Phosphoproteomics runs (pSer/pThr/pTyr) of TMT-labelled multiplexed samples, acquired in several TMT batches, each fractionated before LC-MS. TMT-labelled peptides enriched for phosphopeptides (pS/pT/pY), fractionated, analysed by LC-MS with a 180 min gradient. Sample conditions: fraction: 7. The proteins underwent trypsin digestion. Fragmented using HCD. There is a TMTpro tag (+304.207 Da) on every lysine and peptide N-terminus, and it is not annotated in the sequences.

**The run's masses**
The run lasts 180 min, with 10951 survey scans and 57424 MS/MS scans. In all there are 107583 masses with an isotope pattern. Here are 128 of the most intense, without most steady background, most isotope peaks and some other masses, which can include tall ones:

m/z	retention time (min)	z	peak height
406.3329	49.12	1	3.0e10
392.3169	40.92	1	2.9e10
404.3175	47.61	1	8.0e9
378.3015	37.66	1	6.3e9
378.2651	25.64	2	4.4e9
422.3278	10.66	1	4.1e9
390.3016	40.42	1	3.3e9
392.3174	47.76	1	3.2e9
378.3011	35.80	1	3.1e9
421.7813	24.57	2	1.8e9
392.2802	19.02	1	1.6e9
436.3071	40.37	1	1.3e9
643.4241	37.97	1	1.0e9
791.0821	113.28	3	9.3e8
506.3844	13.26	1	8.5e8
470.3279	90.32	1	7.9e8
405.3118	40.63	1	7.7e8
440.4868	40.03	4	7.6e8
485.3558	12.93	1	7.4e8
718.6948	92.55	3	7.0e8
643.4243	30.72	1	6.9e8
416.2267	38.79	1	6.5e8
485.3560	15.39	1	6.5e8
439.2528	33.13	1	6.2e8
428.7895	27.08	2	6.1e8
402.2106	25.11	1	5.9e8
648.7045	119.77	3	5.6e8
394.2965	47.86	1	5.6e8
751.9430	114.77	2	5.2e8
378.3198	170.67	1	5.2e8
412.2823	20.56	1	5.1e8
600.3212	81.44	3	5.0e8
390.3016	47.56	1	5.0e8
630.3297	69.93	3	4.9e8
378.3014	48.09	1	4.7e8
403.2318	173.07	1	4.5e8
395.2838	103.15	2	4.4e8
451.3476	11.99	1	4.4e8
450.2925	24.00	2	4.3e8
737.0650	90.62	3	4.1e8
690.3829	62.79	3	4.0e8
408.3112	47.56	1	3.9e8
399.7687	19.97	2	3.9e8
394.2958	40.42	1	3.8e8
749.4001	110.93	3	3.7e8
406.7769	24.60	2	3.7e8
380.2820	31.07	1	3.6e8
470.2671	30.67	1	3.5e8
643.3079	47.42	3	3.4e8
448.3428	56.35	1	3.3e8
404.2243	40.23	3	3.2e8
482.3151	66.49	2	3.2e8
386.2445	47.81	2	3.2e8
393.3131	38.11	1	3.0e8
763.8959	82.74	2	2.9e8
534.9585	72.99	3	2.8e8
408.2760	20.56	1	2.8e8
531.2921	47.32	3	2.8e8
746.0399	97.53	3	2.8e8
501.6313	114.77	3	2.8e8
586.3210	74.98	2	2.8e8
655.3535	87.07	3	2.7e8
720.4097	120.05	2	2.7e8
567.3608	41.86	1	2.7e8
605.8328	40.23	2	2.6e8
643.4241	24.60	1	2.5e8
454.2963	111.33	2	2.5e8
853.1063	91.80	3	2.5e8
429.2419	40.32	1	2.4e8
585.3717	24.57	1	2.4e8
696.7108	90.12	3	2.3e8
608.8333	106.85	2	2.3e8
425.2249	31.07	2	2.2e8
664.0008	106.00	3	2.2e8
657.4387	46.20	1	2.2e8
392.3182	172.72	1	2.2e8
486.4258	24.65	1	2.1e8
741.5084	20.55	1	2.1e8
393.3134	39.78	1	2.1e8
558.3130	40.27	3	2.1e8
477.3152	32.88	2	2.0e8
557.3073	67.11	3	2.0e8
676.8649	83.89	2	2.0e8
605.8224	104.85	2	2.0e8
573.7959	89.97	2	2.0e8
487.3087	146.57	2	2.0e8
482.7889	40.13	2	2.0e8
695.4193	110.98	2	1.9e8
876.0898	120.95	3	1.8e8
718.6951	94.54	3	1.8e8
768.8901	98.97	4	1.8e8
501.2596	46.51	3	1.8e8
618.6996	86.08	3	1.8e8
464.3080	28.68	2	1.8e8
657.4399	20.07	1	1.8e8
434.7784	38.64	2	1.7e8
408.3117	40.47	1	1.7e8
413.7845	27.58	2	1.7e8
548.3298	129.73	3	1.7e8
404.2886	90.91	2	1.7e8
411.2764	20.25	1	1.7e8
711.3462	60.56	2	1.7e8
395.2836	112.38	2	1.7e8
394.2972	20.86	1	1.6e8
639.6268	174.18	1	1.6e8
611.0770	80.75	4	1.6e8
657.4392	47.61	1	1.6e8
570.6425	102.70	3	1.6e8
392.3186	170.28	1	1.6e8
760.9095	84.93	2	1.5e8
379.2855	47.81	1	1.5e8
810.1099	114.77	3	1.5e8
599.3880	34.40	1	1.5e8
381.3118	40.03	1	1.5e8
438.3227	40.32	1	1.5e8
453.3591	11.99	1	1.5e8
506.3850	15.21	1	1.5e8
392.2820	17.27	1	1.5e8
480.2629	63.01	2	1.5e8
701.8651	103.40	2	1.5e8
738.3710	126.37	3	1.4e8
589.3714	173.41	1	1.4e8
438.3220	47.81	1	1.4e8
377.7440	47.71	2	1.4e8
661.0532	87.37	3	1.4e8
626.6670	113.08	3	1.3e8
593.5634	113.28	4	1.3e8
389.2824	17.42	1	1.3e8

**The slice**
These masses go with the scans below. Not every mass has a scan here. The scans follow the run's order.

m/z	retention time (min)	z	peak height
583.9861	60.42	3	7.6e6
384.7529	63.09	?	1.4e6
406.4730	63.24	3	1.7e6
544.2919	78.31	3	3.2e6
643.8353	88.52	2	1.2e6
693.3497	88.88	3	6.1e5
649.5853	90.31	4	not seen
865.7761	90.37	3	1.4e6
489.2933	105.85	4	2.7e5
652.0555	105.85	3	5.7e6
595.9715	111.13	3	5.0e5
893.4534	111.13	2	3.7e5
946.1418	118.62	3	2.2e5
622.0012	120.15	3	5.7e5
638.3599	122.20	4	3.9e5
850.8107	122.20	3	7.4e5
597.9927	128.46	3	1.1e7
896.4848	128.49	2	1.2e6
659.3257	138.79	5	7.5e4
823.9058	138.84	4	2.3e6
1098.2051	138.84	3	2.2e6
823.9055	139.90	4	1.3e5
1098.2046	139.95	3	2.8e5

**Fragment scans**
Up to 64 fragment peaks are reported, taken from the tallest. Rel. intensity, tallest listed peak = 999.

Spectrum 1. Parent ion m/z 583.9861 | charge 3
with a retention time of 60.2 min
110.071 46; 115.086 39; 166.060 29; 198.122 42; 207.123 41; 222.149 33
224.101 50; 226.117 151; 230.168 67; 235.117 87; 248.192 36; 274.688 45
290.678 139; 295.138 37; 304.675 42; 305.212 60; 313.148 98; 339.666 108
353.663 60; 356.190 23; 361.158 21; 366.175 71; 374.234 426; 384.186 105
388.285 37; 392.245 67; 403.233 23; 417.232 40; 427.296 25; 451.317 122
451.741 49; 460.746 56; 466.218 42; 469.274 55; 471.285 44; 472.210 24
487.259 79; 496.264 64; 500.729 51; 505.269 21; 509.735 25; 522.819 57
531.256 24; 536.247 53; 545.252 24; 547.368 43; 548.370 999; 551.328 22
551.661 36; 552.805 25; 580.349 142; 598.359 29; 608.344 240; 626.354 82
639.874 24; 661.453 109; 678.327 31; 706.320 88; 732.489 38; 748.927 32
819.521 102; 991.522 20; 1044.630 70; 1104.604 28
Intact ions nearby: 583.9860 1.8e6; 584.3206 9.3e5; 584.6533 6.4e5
Assignment: S(+79.97)PHPQSALPK (prob. 99%)
Peak identities:
m/z 451.317: y(1)
m/z 548.370: y(2)
m/z 274.688: y(2)++
m/z 661.453: y(3)
m/z 732.489: y(4)
m/z 819.521: y(5)
m/z 1044.630: y(7)
m/z 522.819: y(7)++
m/z 639.874: y(9)++
m/z 472.210: b(1)
m/z 706.320: b(3)
m/z 353.663: b(3)++
m/z 466.218: b(5)++
m/z 509.735: b(6)++
m/z 545.252: b(7)++
m/z 471.285: b(2)-H3PO4
m/z 608.344: b(3)-H3PO4
m/z 304.675: b(3)-H3PO4++
m/z 417.232: b(5)-H3PO4++
m/z 460.746: b(6)-H3PO4++
m/z 500.729: b(6)-H2O++
m/z 991.522: b(7)-H3PO4
m/z 496.264: b(7)-H3PO4++
m/z 536.247: b(7)-H2O++
m/z 1104.604: b(8)-H3PO4
m/z 552.805: b(8)-H3PO4++
m/z 678.327: a(3)
m/z 551.328: precursor-H3PO4+++
m/z 198.122: int. PQ-CO
m/z 207.123: int. PH-CO
m/z 226.117: int. PQ
m/z 235.117: int. PH
m/z 295.138: int. PQS-H2O
m/z 313.148: int. PQS
m/z 384.186: int. PQSA
m/z 110.071: Imm-H
m/z 305.212: cleaved tag
m/z 551.661: precursor-H3PO4+++ M+1

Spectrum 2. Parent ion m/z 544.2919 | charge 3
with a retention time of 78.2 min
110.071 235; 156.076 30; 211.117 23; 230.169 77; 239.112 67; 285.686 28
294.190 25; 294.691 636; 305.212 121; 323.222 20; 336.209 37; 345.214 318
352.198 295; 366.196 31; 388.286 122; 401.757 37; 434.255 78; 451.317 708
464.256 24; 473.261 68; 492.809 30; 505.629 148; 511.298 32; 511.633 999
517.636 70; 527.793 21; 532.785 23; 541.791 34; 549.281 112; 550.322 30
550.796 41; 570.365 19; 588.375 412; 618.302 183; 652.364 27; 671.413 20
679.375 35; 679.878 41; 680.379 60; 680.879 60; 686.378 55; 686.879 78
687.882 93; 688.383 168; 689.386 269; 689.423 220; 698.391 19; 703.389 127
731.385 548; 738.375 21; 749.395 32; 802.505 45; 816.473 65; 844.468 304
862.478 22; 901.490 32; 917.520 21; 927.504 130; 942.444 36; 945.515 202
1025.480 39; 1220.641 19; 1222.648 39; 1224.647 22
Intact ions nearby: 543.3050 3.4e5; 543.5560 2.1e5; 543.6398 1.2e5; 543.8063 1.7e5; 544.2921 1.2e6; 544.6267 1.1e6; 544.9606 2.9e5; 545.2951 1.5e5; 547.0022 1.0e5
Assignment: EDS(+79.97)LLTHK (prob. 99%)
Peak identities:
m/z 451.317: y(1)
m/z 588.375: y(2)
m/z 294.691: y(2)++
m/z 689.423: y(3)
m/z 345.214: y(3)++
m/z 802.505: y(4)
m/z 401.757: y(4)++
m/z 541.791: y(6)++
m/z 434.255: b(1)
m/z 549.281: b(2)
m/z 942.444: b(5)
m/z 570.365: y(2)-H2O
m/z 671.413: y(3)-H2O
m/z 336.209: y(3)-H2O++
m/z 492.809: y(6)-H3PO4++
m/z 550.322: y(7)-H3PO4++
m/z 618.302: b(3)-H3PO4
m/z 731.385: b(4)-H3PO4
m/z 844.468: b(5)-H3PO4
m/z 945.515: b(6)-H3PO4
m/z 1025.480: b(6)-H2O
m/z 511.633: precursor-H3PO4+++
m/z 211.117: int. TH-CO
m/z 239.112: int. TH
m/z 352.198: int. LTH
m/z 110.071: Imm-H
m/z 305.212: cleaved tag

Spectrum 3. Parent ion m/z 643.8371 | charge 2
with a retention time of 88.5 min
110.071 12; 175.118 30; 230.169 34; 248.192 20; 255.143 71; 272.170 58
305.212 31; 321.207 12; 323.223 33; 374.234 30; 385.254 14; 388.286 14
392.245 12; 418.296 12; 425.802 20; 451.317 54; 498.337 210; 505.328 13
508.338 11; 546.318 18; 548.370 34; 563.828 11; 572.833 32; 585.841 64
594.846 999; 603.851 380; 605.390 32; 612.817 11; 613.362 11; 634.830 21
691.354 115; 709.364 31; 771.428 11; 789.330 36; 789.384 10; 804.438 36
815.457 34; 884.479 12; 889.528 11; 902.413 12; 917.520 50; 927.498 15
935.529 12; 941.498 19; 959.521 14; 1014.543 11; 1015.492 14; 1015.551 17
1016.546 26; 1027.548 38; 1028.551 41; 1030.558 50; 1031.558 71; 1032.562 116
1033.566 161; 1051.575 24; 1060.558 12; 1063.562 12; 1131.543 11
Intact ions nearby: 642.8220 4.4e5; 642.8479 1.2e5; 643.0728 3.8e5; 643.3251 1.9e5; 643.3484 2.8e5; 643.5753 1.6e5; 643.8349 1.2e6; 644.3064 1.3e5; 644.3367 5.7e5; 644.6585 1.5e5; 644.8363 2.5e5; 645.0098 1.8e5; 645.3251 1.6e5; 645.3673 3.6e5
Assignment: S(+79.97)TTDLLPR (prob. 80%); else ST(+79.97)TDLLPR (prob. 10%); else STT(+79.97)DLLPR (prob. 10%)
Peak identities, taking the likeliest candidate:
m/z 175.118: y(1)
m/z 272.170: y(2)
m/z 385.254: y(3)
m/z 498.337: y(4)
m/z 613.362: y(5)
m/z 815.457: y(7)
m/z 789.330: b(4)
m/z 902.413: b(5)
m/z 1015.492: b(6)
m/z 255.143: y(2)-NH3
m/z 691.354: b(4)-H3PO4
m/z 804.438: b(5)-H3PO4
m/z 917.520: b(6)-H3PO4
m/z 594.846: precursor-H3PO4++
m/z 634.830: precursor-H2O++
m/z 305.212: cleaved tag

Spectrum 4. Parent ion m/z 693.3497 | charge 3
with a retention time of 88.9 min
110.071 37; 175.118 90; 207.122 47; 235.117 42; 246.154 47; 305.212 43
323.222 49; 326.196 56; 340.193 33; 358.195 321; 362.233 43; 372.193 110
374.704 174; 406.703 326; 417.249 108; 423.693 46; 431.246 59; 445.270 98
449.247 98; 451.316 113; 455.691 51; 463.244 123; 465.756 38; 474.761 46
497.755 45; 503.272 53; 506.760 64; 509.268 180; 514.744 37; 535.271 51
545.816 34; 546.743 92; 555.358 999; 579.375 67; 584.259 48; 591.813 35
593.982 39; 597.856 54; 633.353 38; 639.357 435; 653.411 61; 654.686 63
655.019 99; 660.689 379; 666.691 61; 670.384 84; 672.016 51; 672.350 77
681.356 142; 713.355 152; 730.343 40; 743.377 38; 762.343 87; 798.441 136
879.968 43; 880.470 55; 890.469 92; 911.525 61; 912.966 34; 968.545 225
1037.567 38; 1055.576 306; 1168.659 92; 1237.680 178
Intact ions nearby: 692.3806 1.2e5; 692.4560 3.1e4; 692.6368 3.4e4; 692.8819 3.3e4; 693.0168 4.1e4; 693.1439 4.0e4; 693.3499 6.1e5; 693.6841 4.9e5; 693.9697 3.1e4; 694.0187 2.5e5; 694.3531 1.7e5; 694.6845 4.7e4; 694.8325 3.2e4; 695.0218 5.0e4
Assignment: GM(+15.99)PHS(+79.97)LSGLQDPVIAR (prob. 99%)
Peak identities:
m/z 175.118: y(1)
m/z 246.154: y(2)
m/z 555.358: y(5)
m/z 670.384: y(6)
m/z 798.441: y(7)
m/z 911.525: y(8)
m/z 968.545: y(9)
m/z 1055.576: y(10)
m/z 1168.659: y(11)
m/z 362.233: b(1)
m/z 509.268: b(2)
m/z 743.377: b(4)
m/z 372.193: b(4)++
m/z 455.691: b(5)++
m/z 584.259: b(8)++
m/z 762.343: b(11)++
m/z 1037.567: y(10)-H2O
m/z 1237.680: y(12)-H3PO4
m/z 445.270: b(2)-CH4SO
m/z 406.703: b(5)-H3PO4++
m/z 463.244: b(6)-H3PO4++
m/z 506.760: b(7)-H3PO4++
m/z 546.743: b(7)-H2O++
m/z 535.271: b(8)-H3PO4++
m/z 591.813: b(9)-H3PO4++
m/z 713.355: b(11)-H3PO4++
m/z 660.689: precursor-H3PO4+++
m/z 672.016: precursor-CH4SO+++
m/z 207.122: int. PH-CO
m/z 235.117: int. PH
m/z 110.071: Imm-H
m/z 305.212: cleaved tag
m/z 672.350: precursor-CH4SO+++ M+1

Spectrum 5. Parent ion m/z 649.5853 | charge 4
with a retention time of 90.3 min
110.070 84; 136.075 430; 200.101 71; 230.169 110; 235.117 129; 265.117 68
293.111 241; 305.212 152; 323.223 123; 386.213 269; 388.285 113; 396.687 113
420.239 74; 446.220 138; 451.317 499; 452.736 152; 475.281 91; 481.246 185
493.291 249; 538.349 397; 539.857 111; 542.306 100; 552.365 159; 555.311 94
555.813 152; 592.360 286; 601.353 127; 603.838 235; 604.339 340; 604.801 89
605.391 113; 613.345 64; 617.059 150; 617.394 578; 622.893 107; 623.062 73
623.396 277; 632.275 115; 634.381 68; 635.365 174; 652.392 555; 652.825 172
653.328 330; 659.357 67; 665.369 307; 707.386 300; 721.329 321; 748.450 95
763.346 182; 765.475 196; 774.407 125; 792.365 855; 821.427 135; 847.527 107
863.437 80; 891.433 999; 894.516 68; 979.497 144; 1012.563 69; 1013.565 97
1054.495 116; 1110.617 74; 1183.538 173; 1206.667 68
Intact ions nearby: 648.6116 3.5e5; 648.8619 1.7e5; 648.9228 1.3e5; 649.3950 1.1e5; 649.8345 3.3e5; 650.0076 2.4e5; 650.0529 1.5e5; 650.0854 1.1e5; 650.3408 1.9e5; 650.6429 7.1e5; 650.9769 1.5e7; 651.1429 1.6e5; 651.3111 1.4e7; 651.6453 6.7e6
Assignment: STVDNTGLAQPPPHIPVT(+79.97)PNR (prob. 95%)
Peak identities:
m/z 386.213: y(3)
m/z 763.346: y(6)
m/z 652.825: y(11)++
m/z 493.291: b(2)
m/z 592.360: b(3)
m/z 707.386: b(4)
m/z 821.427: b(5)
m/z 979.497: b(7)
m/z 665.369: y(6)-H3PO4
m/z 1012.563: y(9)-H3PO4
m/z 555.311: y(10)-H3PO4++
m/z 1206.667: y(11)-H3PO4
m/z 603.838: y(11)-H3PO4++
m/z 475.281: b(2)-H2O
m/z 542.306: int. PPPHI
m/z 110.070: Imm-H
m/z 305.212: cleaved tag
m/z 604.339: y(11)-H3PO4++ M+1

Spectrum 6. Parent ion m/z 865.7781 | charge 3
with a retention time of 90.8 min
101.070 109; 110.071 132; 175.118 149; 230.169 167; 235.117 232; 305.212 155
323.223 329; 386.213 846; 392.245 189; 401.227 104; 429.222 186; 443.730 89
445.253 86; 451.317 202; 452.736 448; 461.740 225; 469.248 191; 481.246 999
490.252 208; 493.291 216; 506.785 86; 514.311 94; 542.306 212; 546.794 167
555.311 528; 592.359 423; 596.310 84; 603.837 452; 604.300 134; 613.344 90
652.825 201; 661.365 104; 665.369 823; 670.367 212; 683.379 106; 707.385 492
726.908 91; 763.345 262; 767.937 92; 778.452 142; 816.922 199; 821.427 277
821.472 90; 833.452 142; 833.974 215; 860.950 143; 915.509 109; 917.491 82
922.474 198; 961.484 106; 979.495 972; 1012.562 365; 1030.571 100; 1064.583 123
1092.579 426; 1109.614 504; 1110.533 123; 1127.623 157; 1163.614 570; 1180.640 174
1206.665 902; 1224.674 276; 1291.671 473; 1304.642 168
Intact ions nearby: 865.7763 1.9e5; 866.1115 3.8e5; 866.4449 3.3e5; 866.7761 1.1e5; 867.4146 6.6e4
The same neutral mass as scan 5, in a different charge state. Recurring here: that scan's b(2), b(3), b(4), b(5), b(7), y(3), y(6) and y(11)++.
Assignment: STVDNTGLAQPPPHIPVT(+79.97)PNR (prob. 99%)
Peak identities:
m/z 175.118: y(1)
m/z 386.213: y(3)
m/z 763.345: y(6)
m/z 1110.533: y(9)
m/z 604.300: y(10)++
m/z 1304.642: y(11)
m/z 652.825: y(11)++
m/z 392.245: b(1)
m/z 493.291: b(2)
m/z 592.359: b(3)
m/z 707.385: b(4)
m/z 821.427: b(5)
m/z 922.474: b(6)
m/z 979.495: b(7)
m/z 1092.579: b(8)
m/z 1163.614: b(9)
m/z 1291.671: b(10)
m/z 469.248: y(4)-H3PO4
m/z 665.369: y(6)-H3PO4
m/z 778.452: y(7)-H3PO4
m/z 915.509: y(8)-H3PO4
m/z 1012.562: y(9)-H3PO4
m/z 506.785: y(9)-H3PO4++
m/z 1109.614: y(10)-H3PO4
m/z 555.311: y(10)-H3PO4++
m/z 1206.665: y(11)-H3PO4
m/z 603.837: y(11)-H3PO4++
m/z 961.484: b(7)-H2O
m/z 1064.583: a(8)
m/z 235.117: int. PH
m/z 429.222: int. PPPH
m/z 445.253: int. PPHI
m/z 542.306: int. PPPHI
m/z 101.070: Imm-Q
m/z 110.071: Imm-H
m/z 305.212: cleaved tag

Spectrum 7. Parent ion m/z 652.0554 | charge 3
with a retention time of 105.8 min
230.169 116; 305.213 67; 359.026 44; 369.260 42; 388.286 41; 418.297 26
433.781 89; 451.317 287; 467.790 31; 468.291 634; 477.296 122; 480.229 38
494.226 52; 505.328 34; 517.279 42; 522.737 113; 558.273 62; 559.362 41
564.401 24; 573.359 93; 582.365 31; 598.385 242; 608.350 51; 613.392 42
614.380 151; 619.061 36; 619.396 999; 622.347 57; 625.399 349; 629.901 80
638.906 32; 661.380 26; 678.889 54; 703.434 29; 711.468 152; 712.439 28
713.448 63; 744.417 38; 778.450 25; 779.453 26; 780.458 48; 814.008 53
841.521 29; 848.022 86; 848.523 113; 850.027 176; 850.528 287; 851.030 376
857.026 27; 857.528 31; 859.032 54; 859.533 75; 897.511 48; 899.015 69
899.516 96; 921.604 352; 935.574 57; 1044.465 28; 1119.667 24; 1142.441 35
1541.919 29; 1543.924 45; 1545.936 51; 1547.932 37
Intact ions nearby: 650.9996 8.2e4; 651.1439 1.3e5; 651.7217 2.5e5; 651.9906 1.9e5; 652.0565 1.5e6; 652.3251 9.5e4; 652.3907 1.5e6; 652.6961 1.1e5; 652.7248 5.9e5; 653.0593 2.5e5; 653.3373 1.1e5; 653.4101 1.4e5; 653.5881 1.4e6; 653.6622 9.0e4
Assignment: KES(+79.97)PLLFK (prob. 99%)
Peak identities:
m/z 451.317: y(1)
m/z 598.385: y(2)
m/z 711.468: y(3)
m/z 921.604: y(5)
m/z 369.260: b(1)++
m/z 433.781: b(2)++
m/z 517.279: b(3)++
m/z 622.347: b(5)++
m/z 678.889: b(6)++
m/z 1119.667: y(7)-H3PO4
m/z 935.574: b(3)-H3PO4
m/z 468.291: b(3)-H3PO4++
m/z 573.359: b(5)-H3PO4++
m/z 629.901: b(6)-H3PO4++
m/z 703.434: b(7)-H3PO4++
m/z 619.396: precursor-H3PO4+++
m/z 305.213: cleaved tag

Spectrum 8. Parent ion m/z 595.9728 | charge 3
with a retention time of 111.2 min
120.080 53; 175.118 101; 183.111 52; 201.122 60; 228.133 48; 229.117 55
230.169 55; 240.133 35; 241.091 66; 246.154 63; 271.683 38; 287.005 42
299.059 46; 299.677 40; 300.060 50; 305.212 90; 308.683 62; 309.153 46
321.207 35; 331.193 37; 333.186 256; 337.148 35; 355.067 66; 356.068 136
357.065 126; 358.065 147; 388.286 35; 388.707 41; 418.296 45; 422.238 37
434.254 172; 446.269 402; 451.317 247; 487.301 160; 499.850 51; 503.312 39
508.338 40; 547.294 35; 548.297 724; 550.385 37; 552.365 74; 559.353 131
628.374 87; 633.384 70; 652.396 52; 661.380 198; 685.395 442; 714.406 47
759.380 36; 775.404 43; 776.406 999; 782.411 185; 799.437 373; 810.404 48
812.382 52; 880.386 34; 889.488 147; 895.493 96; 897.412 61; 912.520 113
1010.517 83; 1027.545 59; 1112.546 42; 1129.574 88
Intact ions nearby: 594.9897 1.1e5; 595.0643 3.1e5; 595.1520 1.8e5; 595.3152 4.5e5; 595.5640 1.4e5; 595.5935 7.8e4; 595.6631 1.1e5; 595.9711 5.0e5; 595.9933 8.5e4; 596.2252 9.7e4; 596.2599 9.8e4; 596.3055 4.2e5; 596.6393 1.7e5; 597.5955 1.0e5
Assignment: ENLDLNGS(+79.97)ILSAR (prob. 99%)
Peak identities:
m/z 175.118: y(1)
m/z 246.154: y(2)
m/z 333.186: y(3)
m/z 446.269: y(4)
m/z 559.353: y(5)
m/z 897.412: y(8)
m/z 434.254: b(1)
m/z 548.297: b(2)
m/z 661.380: b(3)
m/z 776.406: b(4)
m/z 889.488: b(5)
m/z 628.374: y(6)-H3PO4
m/z 685.395: y(7)-H3PO4
m/z 799.437: y(8)-H3PO4
m/z 880.386: y(8)-NH3
m/z 912.520: y(9)-H3PO4
m/z 1027.545: y(10)-H3PO4
m/z 759.380: b(4)-NH3
m/z 1129.574: b(8)-H3PO4
m/z 633.384: a(3)
m/z 183.111: int. LS-H2O
m/z 201.122: int. LS
m/z 228.133: int. NL
m/z 229.117: int. LD
m/z 305.212: cleaved tag

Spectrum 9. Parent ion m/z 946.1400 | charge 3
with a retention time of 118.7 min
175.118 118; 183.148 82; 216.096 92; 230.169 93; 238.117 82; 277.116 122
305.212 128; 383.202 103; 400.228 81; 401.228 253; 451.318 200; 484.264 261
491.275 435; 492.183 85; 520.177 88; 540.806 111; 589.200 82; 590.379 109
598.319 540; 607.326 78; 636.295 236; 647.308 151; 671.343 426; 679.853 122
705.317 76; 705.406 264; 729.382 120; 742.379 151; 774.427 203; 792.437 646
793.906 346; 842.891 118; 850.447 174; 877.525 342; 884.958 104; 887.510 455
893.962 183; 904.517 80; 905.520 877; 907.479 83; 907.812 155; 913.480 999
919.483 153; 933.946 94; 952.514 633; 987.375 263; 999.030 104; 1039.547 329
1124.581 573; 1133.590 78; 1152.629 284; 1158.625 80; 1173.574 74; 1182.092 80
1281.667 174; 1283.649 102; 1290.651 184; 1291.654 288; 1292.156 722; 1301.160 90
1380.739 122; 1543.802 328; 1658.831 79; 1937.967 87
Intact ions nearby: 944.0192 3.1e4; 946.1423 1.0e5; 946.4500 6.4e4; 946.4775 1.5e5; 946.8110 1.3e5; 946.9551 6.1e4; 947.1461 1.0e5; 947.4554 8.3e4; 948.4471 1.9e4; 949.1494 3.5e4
Assignment: ADGPRPS(+79.97)LDYVELSPLAPSSPQR (prob. 95%)
Peak identities:
m/z 175.118: y(1)
m/z 400.228: y(3)
m/z 671.343: y(6)
m/z 742.379: y(7)
m/z 952.514: y(9)
m/z 1039.547: y(10)
m/z 1152.629: y(11)
m/z 1281.667: y(12)
m/z 1380.739: y(13)
m/z 1543.802: y(14)
m/z 1658.831: y(15)
m/z 1173.574: y(21)++
m/z 491.275: b(2)
m/z 401.228: b(5)++
m/z 647.308: b(9)++
m/z 842.891: b(12)++
m/z 383.202: y(3)-NH3
m/z 1937.967: y(18)-H3PO4
m/z 1124.581: y(21)-H3PO4++
m/z 1182.092: y(22)-H3PO4++
m/z 484.264: b(7)-H3PO4++
m/z 540.806: b(8)-H3PO4++
m/z 598.319: b(9)-H3PO4++
m/z 679.853: b(10)-H3PO4++
m/z 729.382: b(11)-H3PO4++
m/z 793.906: b(12)-H3PO4++
m/z 850.447: b(13)-H3PO4++
m/z 893.962: b(14)-H3PO4++
m/z 933.946: b(14)-H2O++
m/z 999.030: b(16)-H3PO4++
m/z 913.480: precursor-H3PO4+++
m/z 305.212: cleaved tag

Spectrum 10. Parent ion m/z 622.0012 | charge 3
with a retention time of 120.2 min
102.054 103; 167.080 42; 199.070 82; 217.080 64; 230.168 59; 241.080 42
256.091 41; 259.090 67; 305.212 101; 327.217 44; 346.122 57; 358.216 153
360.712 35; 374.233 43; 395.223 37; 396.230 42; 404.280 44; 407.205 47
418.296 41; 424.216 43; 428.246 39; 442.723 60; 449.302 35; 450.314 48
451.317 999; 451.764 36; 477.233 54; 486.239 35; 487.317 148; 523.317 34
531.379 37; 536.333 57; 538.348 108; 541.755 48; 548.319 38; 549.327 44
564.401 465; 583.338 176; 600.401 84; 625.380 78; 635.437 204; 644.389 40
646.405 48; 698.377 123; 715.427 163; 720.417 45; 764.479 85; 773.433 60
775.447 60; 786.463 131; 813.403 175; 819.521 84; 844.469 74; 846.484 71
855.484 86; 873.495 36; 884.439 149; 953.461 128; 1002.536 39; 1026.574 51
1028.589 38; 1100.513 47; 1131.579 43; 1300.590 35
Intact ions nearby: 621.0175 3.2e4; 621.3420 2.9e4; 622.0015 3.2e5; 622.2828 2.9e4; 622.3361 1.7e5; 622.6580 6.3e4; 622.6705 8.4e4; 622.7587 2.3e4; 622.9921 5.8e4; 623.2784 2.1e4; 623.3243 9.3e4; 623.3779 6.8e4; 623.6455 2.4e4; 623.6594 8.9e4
Assignment: S(+79.97)LLDASEEAIK (prob. 99%)
Peak identities:
m/z 451.317: y(1)
m/z 564.401: y(2)
m/z 635.437: y(3)
m/z 764.479: y(4)
m/z 698.377: b(3)
m/z 813.403: b(4)
m/z 884.439: b(5)
m/z 1100.513: b(7)
m/z 1300.590: b(9)
m/z 374.233: y(4)-NH3++
m/z 487.317: b(2)-H3PO4
m/z 600.401: b(3)-H3PO4
m/z 715.427: b(4)-H3PO4
m/z 786.463: b(5)-H3PO4
m/z 873.495: b(6)-H3PO4
m/z 953.461: b(6)-H2O
m/z 1002.536: b(7)-H3PO4
m/z 1131.579: b(8)-H3PO4
m/z 199.070: int. SE-H2O
m/z 217.080: int. SE
m/z 241.080: int. EE-H2O
m/z 259.090: int. EE
m/z 346.122: int. SEE
m/z 102.054: Imm-E
m/z 305.212: cleaved tag

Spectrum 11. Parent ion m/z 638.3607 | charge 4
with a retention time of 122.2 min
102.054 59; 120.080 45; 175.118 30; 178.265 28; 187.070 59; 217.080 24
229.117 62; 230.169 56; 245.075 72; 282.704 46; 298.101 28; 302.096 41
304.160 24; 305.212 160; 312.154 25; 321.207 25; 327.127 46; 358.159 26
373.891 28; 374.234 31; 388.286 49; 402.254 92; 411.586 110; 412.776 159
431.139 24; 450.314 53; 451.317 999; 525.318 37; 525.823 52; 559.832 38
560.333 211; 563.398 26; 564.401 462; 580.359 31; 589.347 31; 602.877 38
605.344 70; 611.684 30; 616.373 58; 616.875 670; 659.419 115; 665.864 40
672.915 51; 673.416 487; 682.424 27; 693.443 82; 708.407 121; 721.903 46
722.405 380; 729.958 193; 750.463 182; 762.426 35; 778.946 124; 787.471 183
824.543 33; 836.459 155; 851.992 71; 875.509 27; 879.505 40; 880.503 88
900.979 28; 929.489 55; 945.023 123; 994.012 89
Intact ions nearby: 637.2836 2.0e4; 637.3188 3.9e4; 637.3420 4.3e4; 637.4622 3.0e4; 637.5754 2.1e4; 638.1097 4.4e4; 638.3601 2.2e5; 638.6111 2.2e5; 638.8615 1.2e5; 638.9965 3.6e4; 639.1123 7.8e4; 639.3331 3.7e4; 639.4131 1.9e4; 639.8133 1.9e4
Assignment: SKPES(+79.97)LILDEGELK (prob. 98%)
Peak identities:
m/z 451.317: y(1)
m/z 564.401: y(2)
m/z 282.704: y(2)++
m/z 693.443: y(3)
m/z 750.463: y(4)
m/z 879.505: y(5)
m/z 824.543: b(2)
m/z 412.776: b(2)++
m/z 525.823: b(4)++
m/z 665.864: b(6)++
m/z 722.405: b(7)++
m/z 778.946: b(8)++
m/z 836.459: b(9)++
m/z 900.979: b(10)++
m/z 929.489: b(11)++
m/z 994.012: b(12)++
m/z 560.333: b(5)-H3PO4++
m/z 616.875: b(6)-H3PO4++
m/z 673.416: b(7)-H3PO4++
m/z 729.958: b(8)-H3PO4++
m/z 787.471: b(9)-H3PO4++
m/z 851.992: b(10)-H3PO4++
m/z 880.503: b(11)-H3PO4++
m/z 945.023: b(12)-H3PO4++
m/z 187.070: int. EG
m/z 217.080: int. DE-CO
m/z 229.117: int. LD
m/z 245.075: int. DE
m/z 302.096: int. DEG
m/z 358.159: int. LDE
m/z 431.139: int. DEGE
m/z 102.054: Imm-E
m/z 305.212: cleaved tag

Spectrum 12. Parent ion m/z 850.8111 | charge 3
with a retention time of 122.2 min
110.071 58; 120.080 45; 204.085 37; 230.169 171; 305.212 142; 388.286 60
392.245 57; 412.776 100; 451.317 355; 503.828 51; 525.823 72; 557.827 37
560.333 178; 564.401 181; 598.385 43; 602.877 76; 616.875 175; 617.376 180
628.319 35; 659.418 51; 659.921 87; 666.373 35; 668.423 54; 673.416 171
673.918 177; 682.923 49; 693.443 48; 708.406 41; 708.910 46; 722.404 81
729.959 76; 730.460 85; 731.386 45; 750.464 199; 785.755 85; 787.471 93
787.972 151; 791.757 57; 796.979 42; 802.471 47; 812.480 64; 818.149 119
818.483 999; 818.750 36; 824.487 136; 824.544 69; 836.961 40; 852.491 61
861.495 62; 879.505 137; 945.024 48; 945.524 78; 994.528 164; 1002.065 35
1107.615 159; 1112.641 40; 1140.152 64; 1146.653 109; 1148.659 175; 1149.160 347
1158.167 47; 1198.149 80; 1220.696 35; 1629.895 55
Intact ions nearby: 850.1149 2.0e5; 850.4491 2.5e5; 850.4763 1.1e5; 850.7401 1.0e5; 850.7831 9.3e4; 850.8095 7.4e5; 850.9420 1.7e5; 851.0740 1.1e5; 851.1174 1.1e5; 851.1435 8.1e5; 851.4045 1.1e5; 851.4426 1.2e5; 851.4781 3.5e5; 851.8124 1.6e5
Same neutral mass as scan 11, in a different charge state and at about the same time. The peaks in common include that scan's b(2)++, b(4)++, b(7)++, y(1), y(2), y(3), y(4) and y(5).
Assignment: SKPES(+79.97)LILDEGELK (prob. 99%)
Peak identities:
m/z 451.317: y(1)
m/z 564.401: y(2)
m/z 693.443: y(3)
m/z 750.464: y(4)
m/z 879.505: y(5)
m/z 994.528: y(6)
m/z 1107.615: y(7)
m/z 1220.696: y(8)
m/z 392.245: b(1)
m/z 824.544: b(2)
m/z 412.776: b(2)++
m/z 525.823: b(4)++
m/z 722.404: b(7)++
m/z 861.495: y(5)-H2O
m/z 560.333: b(5)-H3PO4++
m/z 616.875: b(6)-H3PO4++
m/z 673.416: b(7)-H3PO4++
m/z 729.959: b(8)-H3PO4++
m/z 787.471: b(9)-H3PO4++
m/z 945.024: b(12)-H3PO4++
m/z 818.149: precursor-H3PO4+++
m/z 305.212: cleaved tag
m/z 617.376: b(6)-H3PO4++ M+1
m/z 673.918: b(7)-H3PO4++ M+1
m/z 730.460: b(8)-H3PO4++ M+1
m/z 787.972: b(9)-H3PO4++ M+1
m/z 945.524: b(12)-H3PO4++ M+1

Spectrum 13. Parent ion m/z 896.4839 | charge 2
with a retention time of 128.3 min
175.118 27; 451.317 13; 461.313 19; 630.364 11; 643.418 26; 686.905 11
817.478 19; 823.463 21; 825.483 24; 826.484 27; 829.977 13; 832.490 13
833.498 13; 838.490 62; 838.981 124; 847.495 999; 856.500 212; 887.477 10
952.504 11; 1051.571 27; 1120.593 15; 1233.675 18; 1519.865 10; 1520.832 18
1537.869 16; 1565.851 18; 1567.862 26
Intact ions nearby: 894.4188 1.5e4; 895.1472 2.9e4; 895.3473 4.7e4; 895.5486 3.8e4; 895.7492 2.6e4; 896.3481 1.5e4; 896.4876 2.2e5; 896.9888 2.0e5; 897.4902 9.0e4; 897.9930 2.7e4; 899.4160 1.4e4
Assignment: RLS(+79.97)VELTSSLFR (prob. 99%)
Peak identities:
m/z 175.118: y(1)
m/z 823.463: y(7)
m/z 952.504: y(8)
m/z 1051.571: y(9)
m/z 461.313: b(1)
m/z 1120.593: y(10)-H3PO4
m/z 1233.675: y(11)-H3PO4
m/z 643.418: b(3)-H3PO4
m/z 630.364: b(9)-H3PO4++
m/z 686.905: b(10)-H3PO4++
m/z 1519.865: b(11)-H3PO4
m/z 847.495: precursor-H3PO4++
m/z 887.477: precursor-H2O++

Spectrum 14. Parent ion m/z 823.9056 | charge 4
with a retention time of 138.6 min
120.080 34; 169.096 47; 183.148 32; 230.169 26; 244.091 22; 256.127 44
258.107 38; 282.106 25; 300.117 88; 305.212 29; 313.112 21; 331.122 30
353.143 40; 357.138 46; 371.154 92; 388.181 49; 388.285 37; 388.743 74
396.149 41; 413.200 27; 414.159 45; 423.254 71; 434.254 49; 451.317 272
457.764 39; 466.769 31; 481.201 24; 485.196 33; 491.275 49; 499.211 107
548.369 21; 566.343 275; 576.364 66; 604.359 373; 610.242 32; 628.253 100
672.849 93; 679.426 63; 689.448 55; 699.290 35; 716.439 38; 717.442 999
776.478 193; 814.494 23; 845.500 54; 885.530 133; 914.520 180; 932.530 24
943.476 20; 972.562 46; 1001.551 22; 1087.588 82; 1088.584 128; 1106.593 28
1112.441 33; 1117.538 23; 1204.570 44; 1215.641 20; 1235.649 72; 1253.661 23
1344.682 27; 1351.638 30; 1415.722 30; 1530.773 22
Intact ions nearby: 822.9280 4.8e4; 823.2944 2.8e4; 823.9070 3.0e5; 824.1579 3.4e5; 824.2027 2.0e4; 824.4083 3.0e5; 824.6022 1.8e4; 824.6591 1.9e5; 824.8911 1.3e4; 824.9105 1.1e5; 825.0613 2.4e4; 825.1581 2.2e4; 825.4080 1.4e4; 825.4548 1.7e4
Assignment: EGLLPASDQEAGGPSDIFSSSS(+79.97)PLDK (prob. 99%)
Peak identities:
m/z 451.317: y(1)
m/z 566.343: y(2)
m/z 679.426: y(3)
m/z 776.478: y(4)
m/z 388.743: y(4)++
m/z 943.476: y(5)
m/z 1117.538: y(7)
m/z 1204.570: y(8)
m/z 1351.638: y(9)
m/z 434.254: b(1)
m/z 491.275: b(2)
m/z 604.359: b(3)
m/z 717.442: b(4)
m/z 814.494: b(5)
m/z 885.530: b(6)
m/z 972.562: b(7)
m/z 1087.588: b(8)
m/z 1215.641: b(9)
m/z 1344.682: b(10)
m/z 1415.722: b(11)
m/z 845.500: y(5)-H3PO4
m/z 423.254: y(5)-H3PO4++
m/z 932.530: y(6)-H3PO4
m/z 466.769: y(6)-H3PO4++
m/z 1106.593: y(8)-H3PO4
m/z 1253.661: y(9)-H3PO4
m/z 576.364: a(3)
m/z 689.448: a(4)
m/z 169.096: int. PA
m/z 244.091: int. DQ
m/z 256.127: int. PAS
m/z 258.107: int. QE
m/z 282.106: int. PSD-H2O
m/z 300.117: int. PSD
m/z 313.112: int. SDQ-H2O
m/z 331.122: int. SDQ
m/z 357.138: int. GPSD
m/z 371.154: int. PASD
m/z 413.200: int. PSDI
m/z 499.211: int. PASDQ
m/z 628.253: int. PASDQE
m/z 120.080: Imm-F
m/z 305.212: cleaved tag

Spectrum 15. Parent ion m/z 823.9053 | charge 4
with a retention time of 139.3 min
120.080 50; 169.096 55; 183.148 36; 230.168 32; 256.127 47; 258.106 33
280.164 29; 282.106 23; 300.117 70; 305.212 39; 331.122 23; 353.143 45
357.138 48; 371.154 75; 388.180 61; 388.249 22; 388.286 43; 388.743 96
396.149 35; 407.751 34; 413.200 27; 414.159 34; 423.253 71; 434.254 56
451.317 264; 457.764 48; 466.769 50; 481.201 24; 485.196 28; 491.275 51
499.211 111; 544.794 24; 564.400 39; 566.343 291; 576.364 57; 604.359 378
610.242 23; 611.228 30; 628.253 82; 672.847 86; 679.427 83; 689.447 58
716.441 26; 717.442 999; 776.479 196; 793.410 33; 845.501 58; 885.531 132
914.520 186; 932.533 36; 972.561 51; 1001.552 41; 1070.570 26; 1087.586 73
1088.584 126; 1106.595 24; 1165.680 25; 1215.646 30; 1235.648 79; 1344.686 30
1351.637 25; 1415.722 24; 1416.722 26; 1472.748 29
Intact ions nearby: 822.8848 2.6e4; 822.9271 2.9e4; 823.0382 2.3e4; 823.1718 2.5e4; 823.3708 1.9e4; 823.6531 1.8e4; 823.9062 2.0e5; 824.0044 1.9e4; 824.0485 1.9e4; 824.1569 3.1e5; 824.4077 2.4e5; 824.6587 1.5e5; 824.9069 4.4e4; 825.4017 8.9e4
Same precursor as scan 14. Shared peaks include that scan's b(10), b(11), y(1), y(2), y(3), y(4), y(4)++ and y(9).
Assignment: EGLLPASDQEAGGPSDIFSSSS(+79.97)PLDK (prob. 99%)
Peak identities:
m/z 451.317: y(1)
m/z 566.343: y(2)
m/z 679.427: y(3)
m/z 776.479: y(4)
m/z 388.743: y(4)++
m/z 1351.637: y(9)
m/z 434.254: b(1)
m/z 491.275: b(2)
m/z 604.359: b(3)
m/z 717.442: b(4)
m/z 885.531: b(6)
m/z 972.561: b(7)
m/z 1087.586: b(8)
m/z 1215.646: b(9)
m/z 1344.686: b(10)
m/z 1415.722: b(11)
m/z 1472.748: b(12)
m/z 845.501: y(5)-H3PO4
m/z 423.253: y(5)-H3PO4++
m/z 932.533: y(6)-H3PO4
m/z 466.769: y(6)-H3PO4++
m/z 1106.595: y(8)-H3PO4
m/z 576.364: a(3)
m/z 689.447: a(4)
m/z 169.096: int. PA
m/z 256.127: int. PAS
m/z 258.106: int. QE
m/z 282.106: int. PSD-H2O
m/z 300.117: int. PSD
m/z 331.122: int. SDQ
m/z 357.138: int. GPSD
m/z 371.154: int. PASD
m/z 413.200: int. PSDI
m/z 499.211: int. PASDQ
m/z 628.253: int. PASDQE
m/z 120.080: Imm-F
m/z 305.212: cleaved tag
m/z 1416.722: b(11) M+1

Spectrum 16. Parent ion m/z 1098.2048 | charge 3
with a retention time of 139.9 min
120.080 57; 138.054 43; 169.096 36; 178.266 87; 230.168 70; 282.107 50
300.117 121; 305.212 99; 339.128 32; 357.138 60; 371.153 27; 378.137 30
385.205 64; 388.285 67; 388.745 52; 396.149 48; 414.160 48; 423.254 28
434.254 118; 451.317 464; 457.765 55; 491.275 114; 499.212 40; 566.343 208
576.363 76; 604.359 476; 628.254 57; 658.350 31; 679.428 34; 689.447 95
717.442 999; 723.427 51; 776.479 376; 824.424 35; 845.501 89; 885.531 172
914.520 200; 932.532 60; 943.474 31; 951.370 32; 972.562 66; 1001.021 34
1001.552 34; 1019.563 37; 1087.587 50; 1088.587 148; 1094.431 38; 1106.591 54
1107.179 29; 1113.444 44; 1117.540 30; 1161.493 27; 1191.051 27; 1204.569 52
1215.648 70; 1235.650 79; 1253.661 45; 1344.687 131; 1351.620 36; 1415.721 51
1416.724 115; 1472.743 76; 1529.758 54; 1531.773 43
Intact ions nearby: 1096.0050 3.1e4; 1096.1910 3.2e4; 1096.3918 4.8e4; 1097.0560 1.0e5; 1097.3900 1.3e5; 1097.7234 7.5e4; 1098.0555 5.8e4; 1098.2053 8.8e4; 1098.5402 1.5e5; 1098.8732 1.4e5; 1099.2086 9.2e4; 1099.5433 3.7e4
Same neutral mass as scan 15, in a different charge state. The peaks in common include scan 15's b(10), b(11), b(12), y(1), y(2), y(3), y(4) and y(4)++.
Assignment: EGLLPASDQEAGGPSDIFSSSS(+79.97)PLDK (prob. 99%)
Peak identities:
m/z 451.317: y(1)
m/z 566.343: y(2)
m/z 679.428: y(3)
m/z 776.479: y(4)
m/z 388.745: y(4)++
m/z 943.474: y(5)
m/z 1117.540: y(7)
m/z 1204.569: y(8)
m/z 434.254: b(1)
m/z 491.275: b(2)
m/z 604.359: b(3)
m/z 717.442: b(4)
m/z 885.531: b(6)
m/z 972.562: b(7)
m/z 1087.587: b(8)
m/z 1215.648: b(9)
m/z 1344.687: b(10)
m/z 1415.721: b(11)
m/z 1472.743: b(12)
m/z 1529.758: b(13)
m/z 845.501: y(5)-H3PO4
m/z 423.254: y(5)-H3PO4++
m/z 932.532: y(6)-H3PO4
m/z 1019.563: y(7)-H3PO4
m/z 1106.591: y(8)-H3PO4
m/z 1253.661: y(9)-H3PO4
m/z 576.363: a(3)
m/z 689.447: a(4)
m/z 169.096: int. PA
m/z 282.107: int. PSD-H2O
m/z 300.117: int. PSD
m/z 357.138: int. GPSD
m/z 371.153: int. PASD
m/z 378.137: int. S(+79.97)PL
m/z 499.212: int. PASDQ
m/z 628.254: int. PASDQE
m/z 120.080: Imm-F
m/z 305.212: cleaved tag

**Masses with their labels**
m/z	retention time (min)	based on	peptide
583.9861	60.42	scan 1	S(+79.97)PHPQSALPK
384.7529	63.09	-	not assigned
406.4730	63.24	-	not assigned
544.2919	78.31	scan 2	EDS(+79.97)LLTHK
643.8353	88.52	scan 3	S(+79.97)TTDLLPR (site uncertain)
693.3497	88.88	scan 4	GM(+15.99)PHS(+79.97)LSGLQDPVIAR
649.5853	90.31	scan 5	STVDNTGLAQPPPHIPVT(+79.97)PNR
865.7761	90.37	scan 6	STVDNTGLAQPPPHIPVT(+79.97)PNR
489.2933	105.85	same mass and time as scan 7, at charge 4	KES(+79.97)PLLFK
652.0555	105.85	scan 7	KES(+79.97)PLLFK
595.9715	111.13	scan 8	ENLDLNGS(+79.97)ILSAR
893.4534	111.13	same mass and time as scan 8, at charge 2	ENLDLNGS(+79.97)ILSAR
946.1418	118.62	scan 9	ADGPRPS(+79.97)LDYVELSPLAPSSPQR
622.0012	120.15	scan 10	S(+79.97)LLDASEEAIK
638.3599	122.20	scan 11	SKPES(+79.97)LILDEGELK
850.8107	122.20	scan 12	SKPES(+79.97)LILDEGELK
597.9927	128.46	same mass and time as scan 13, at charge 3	RLS(+79.97)VELTSSLFR
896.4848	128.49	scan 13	RLS(+79.97)VELTSSLFR
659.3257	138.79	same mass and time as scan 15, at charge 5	EGLLPASDQEAGGPSDIFSSSS(+79.97)PLDK
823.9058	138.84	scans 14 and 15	EGLLPASDQEAGGPSDIFSSSS(+79.97)PLDK
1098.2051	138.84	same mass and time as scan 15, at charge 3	EGLLPASDQEAGGPSDIFSSSS(+79.97)PLDK
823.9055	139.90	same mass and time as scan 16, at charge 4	EGLLPASDQEAGGPSDIFSSSS(+79.97)PLDK
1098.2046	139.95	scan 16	EGLLPASDQEAGGPSDIFSSSS(+79.97)PLDK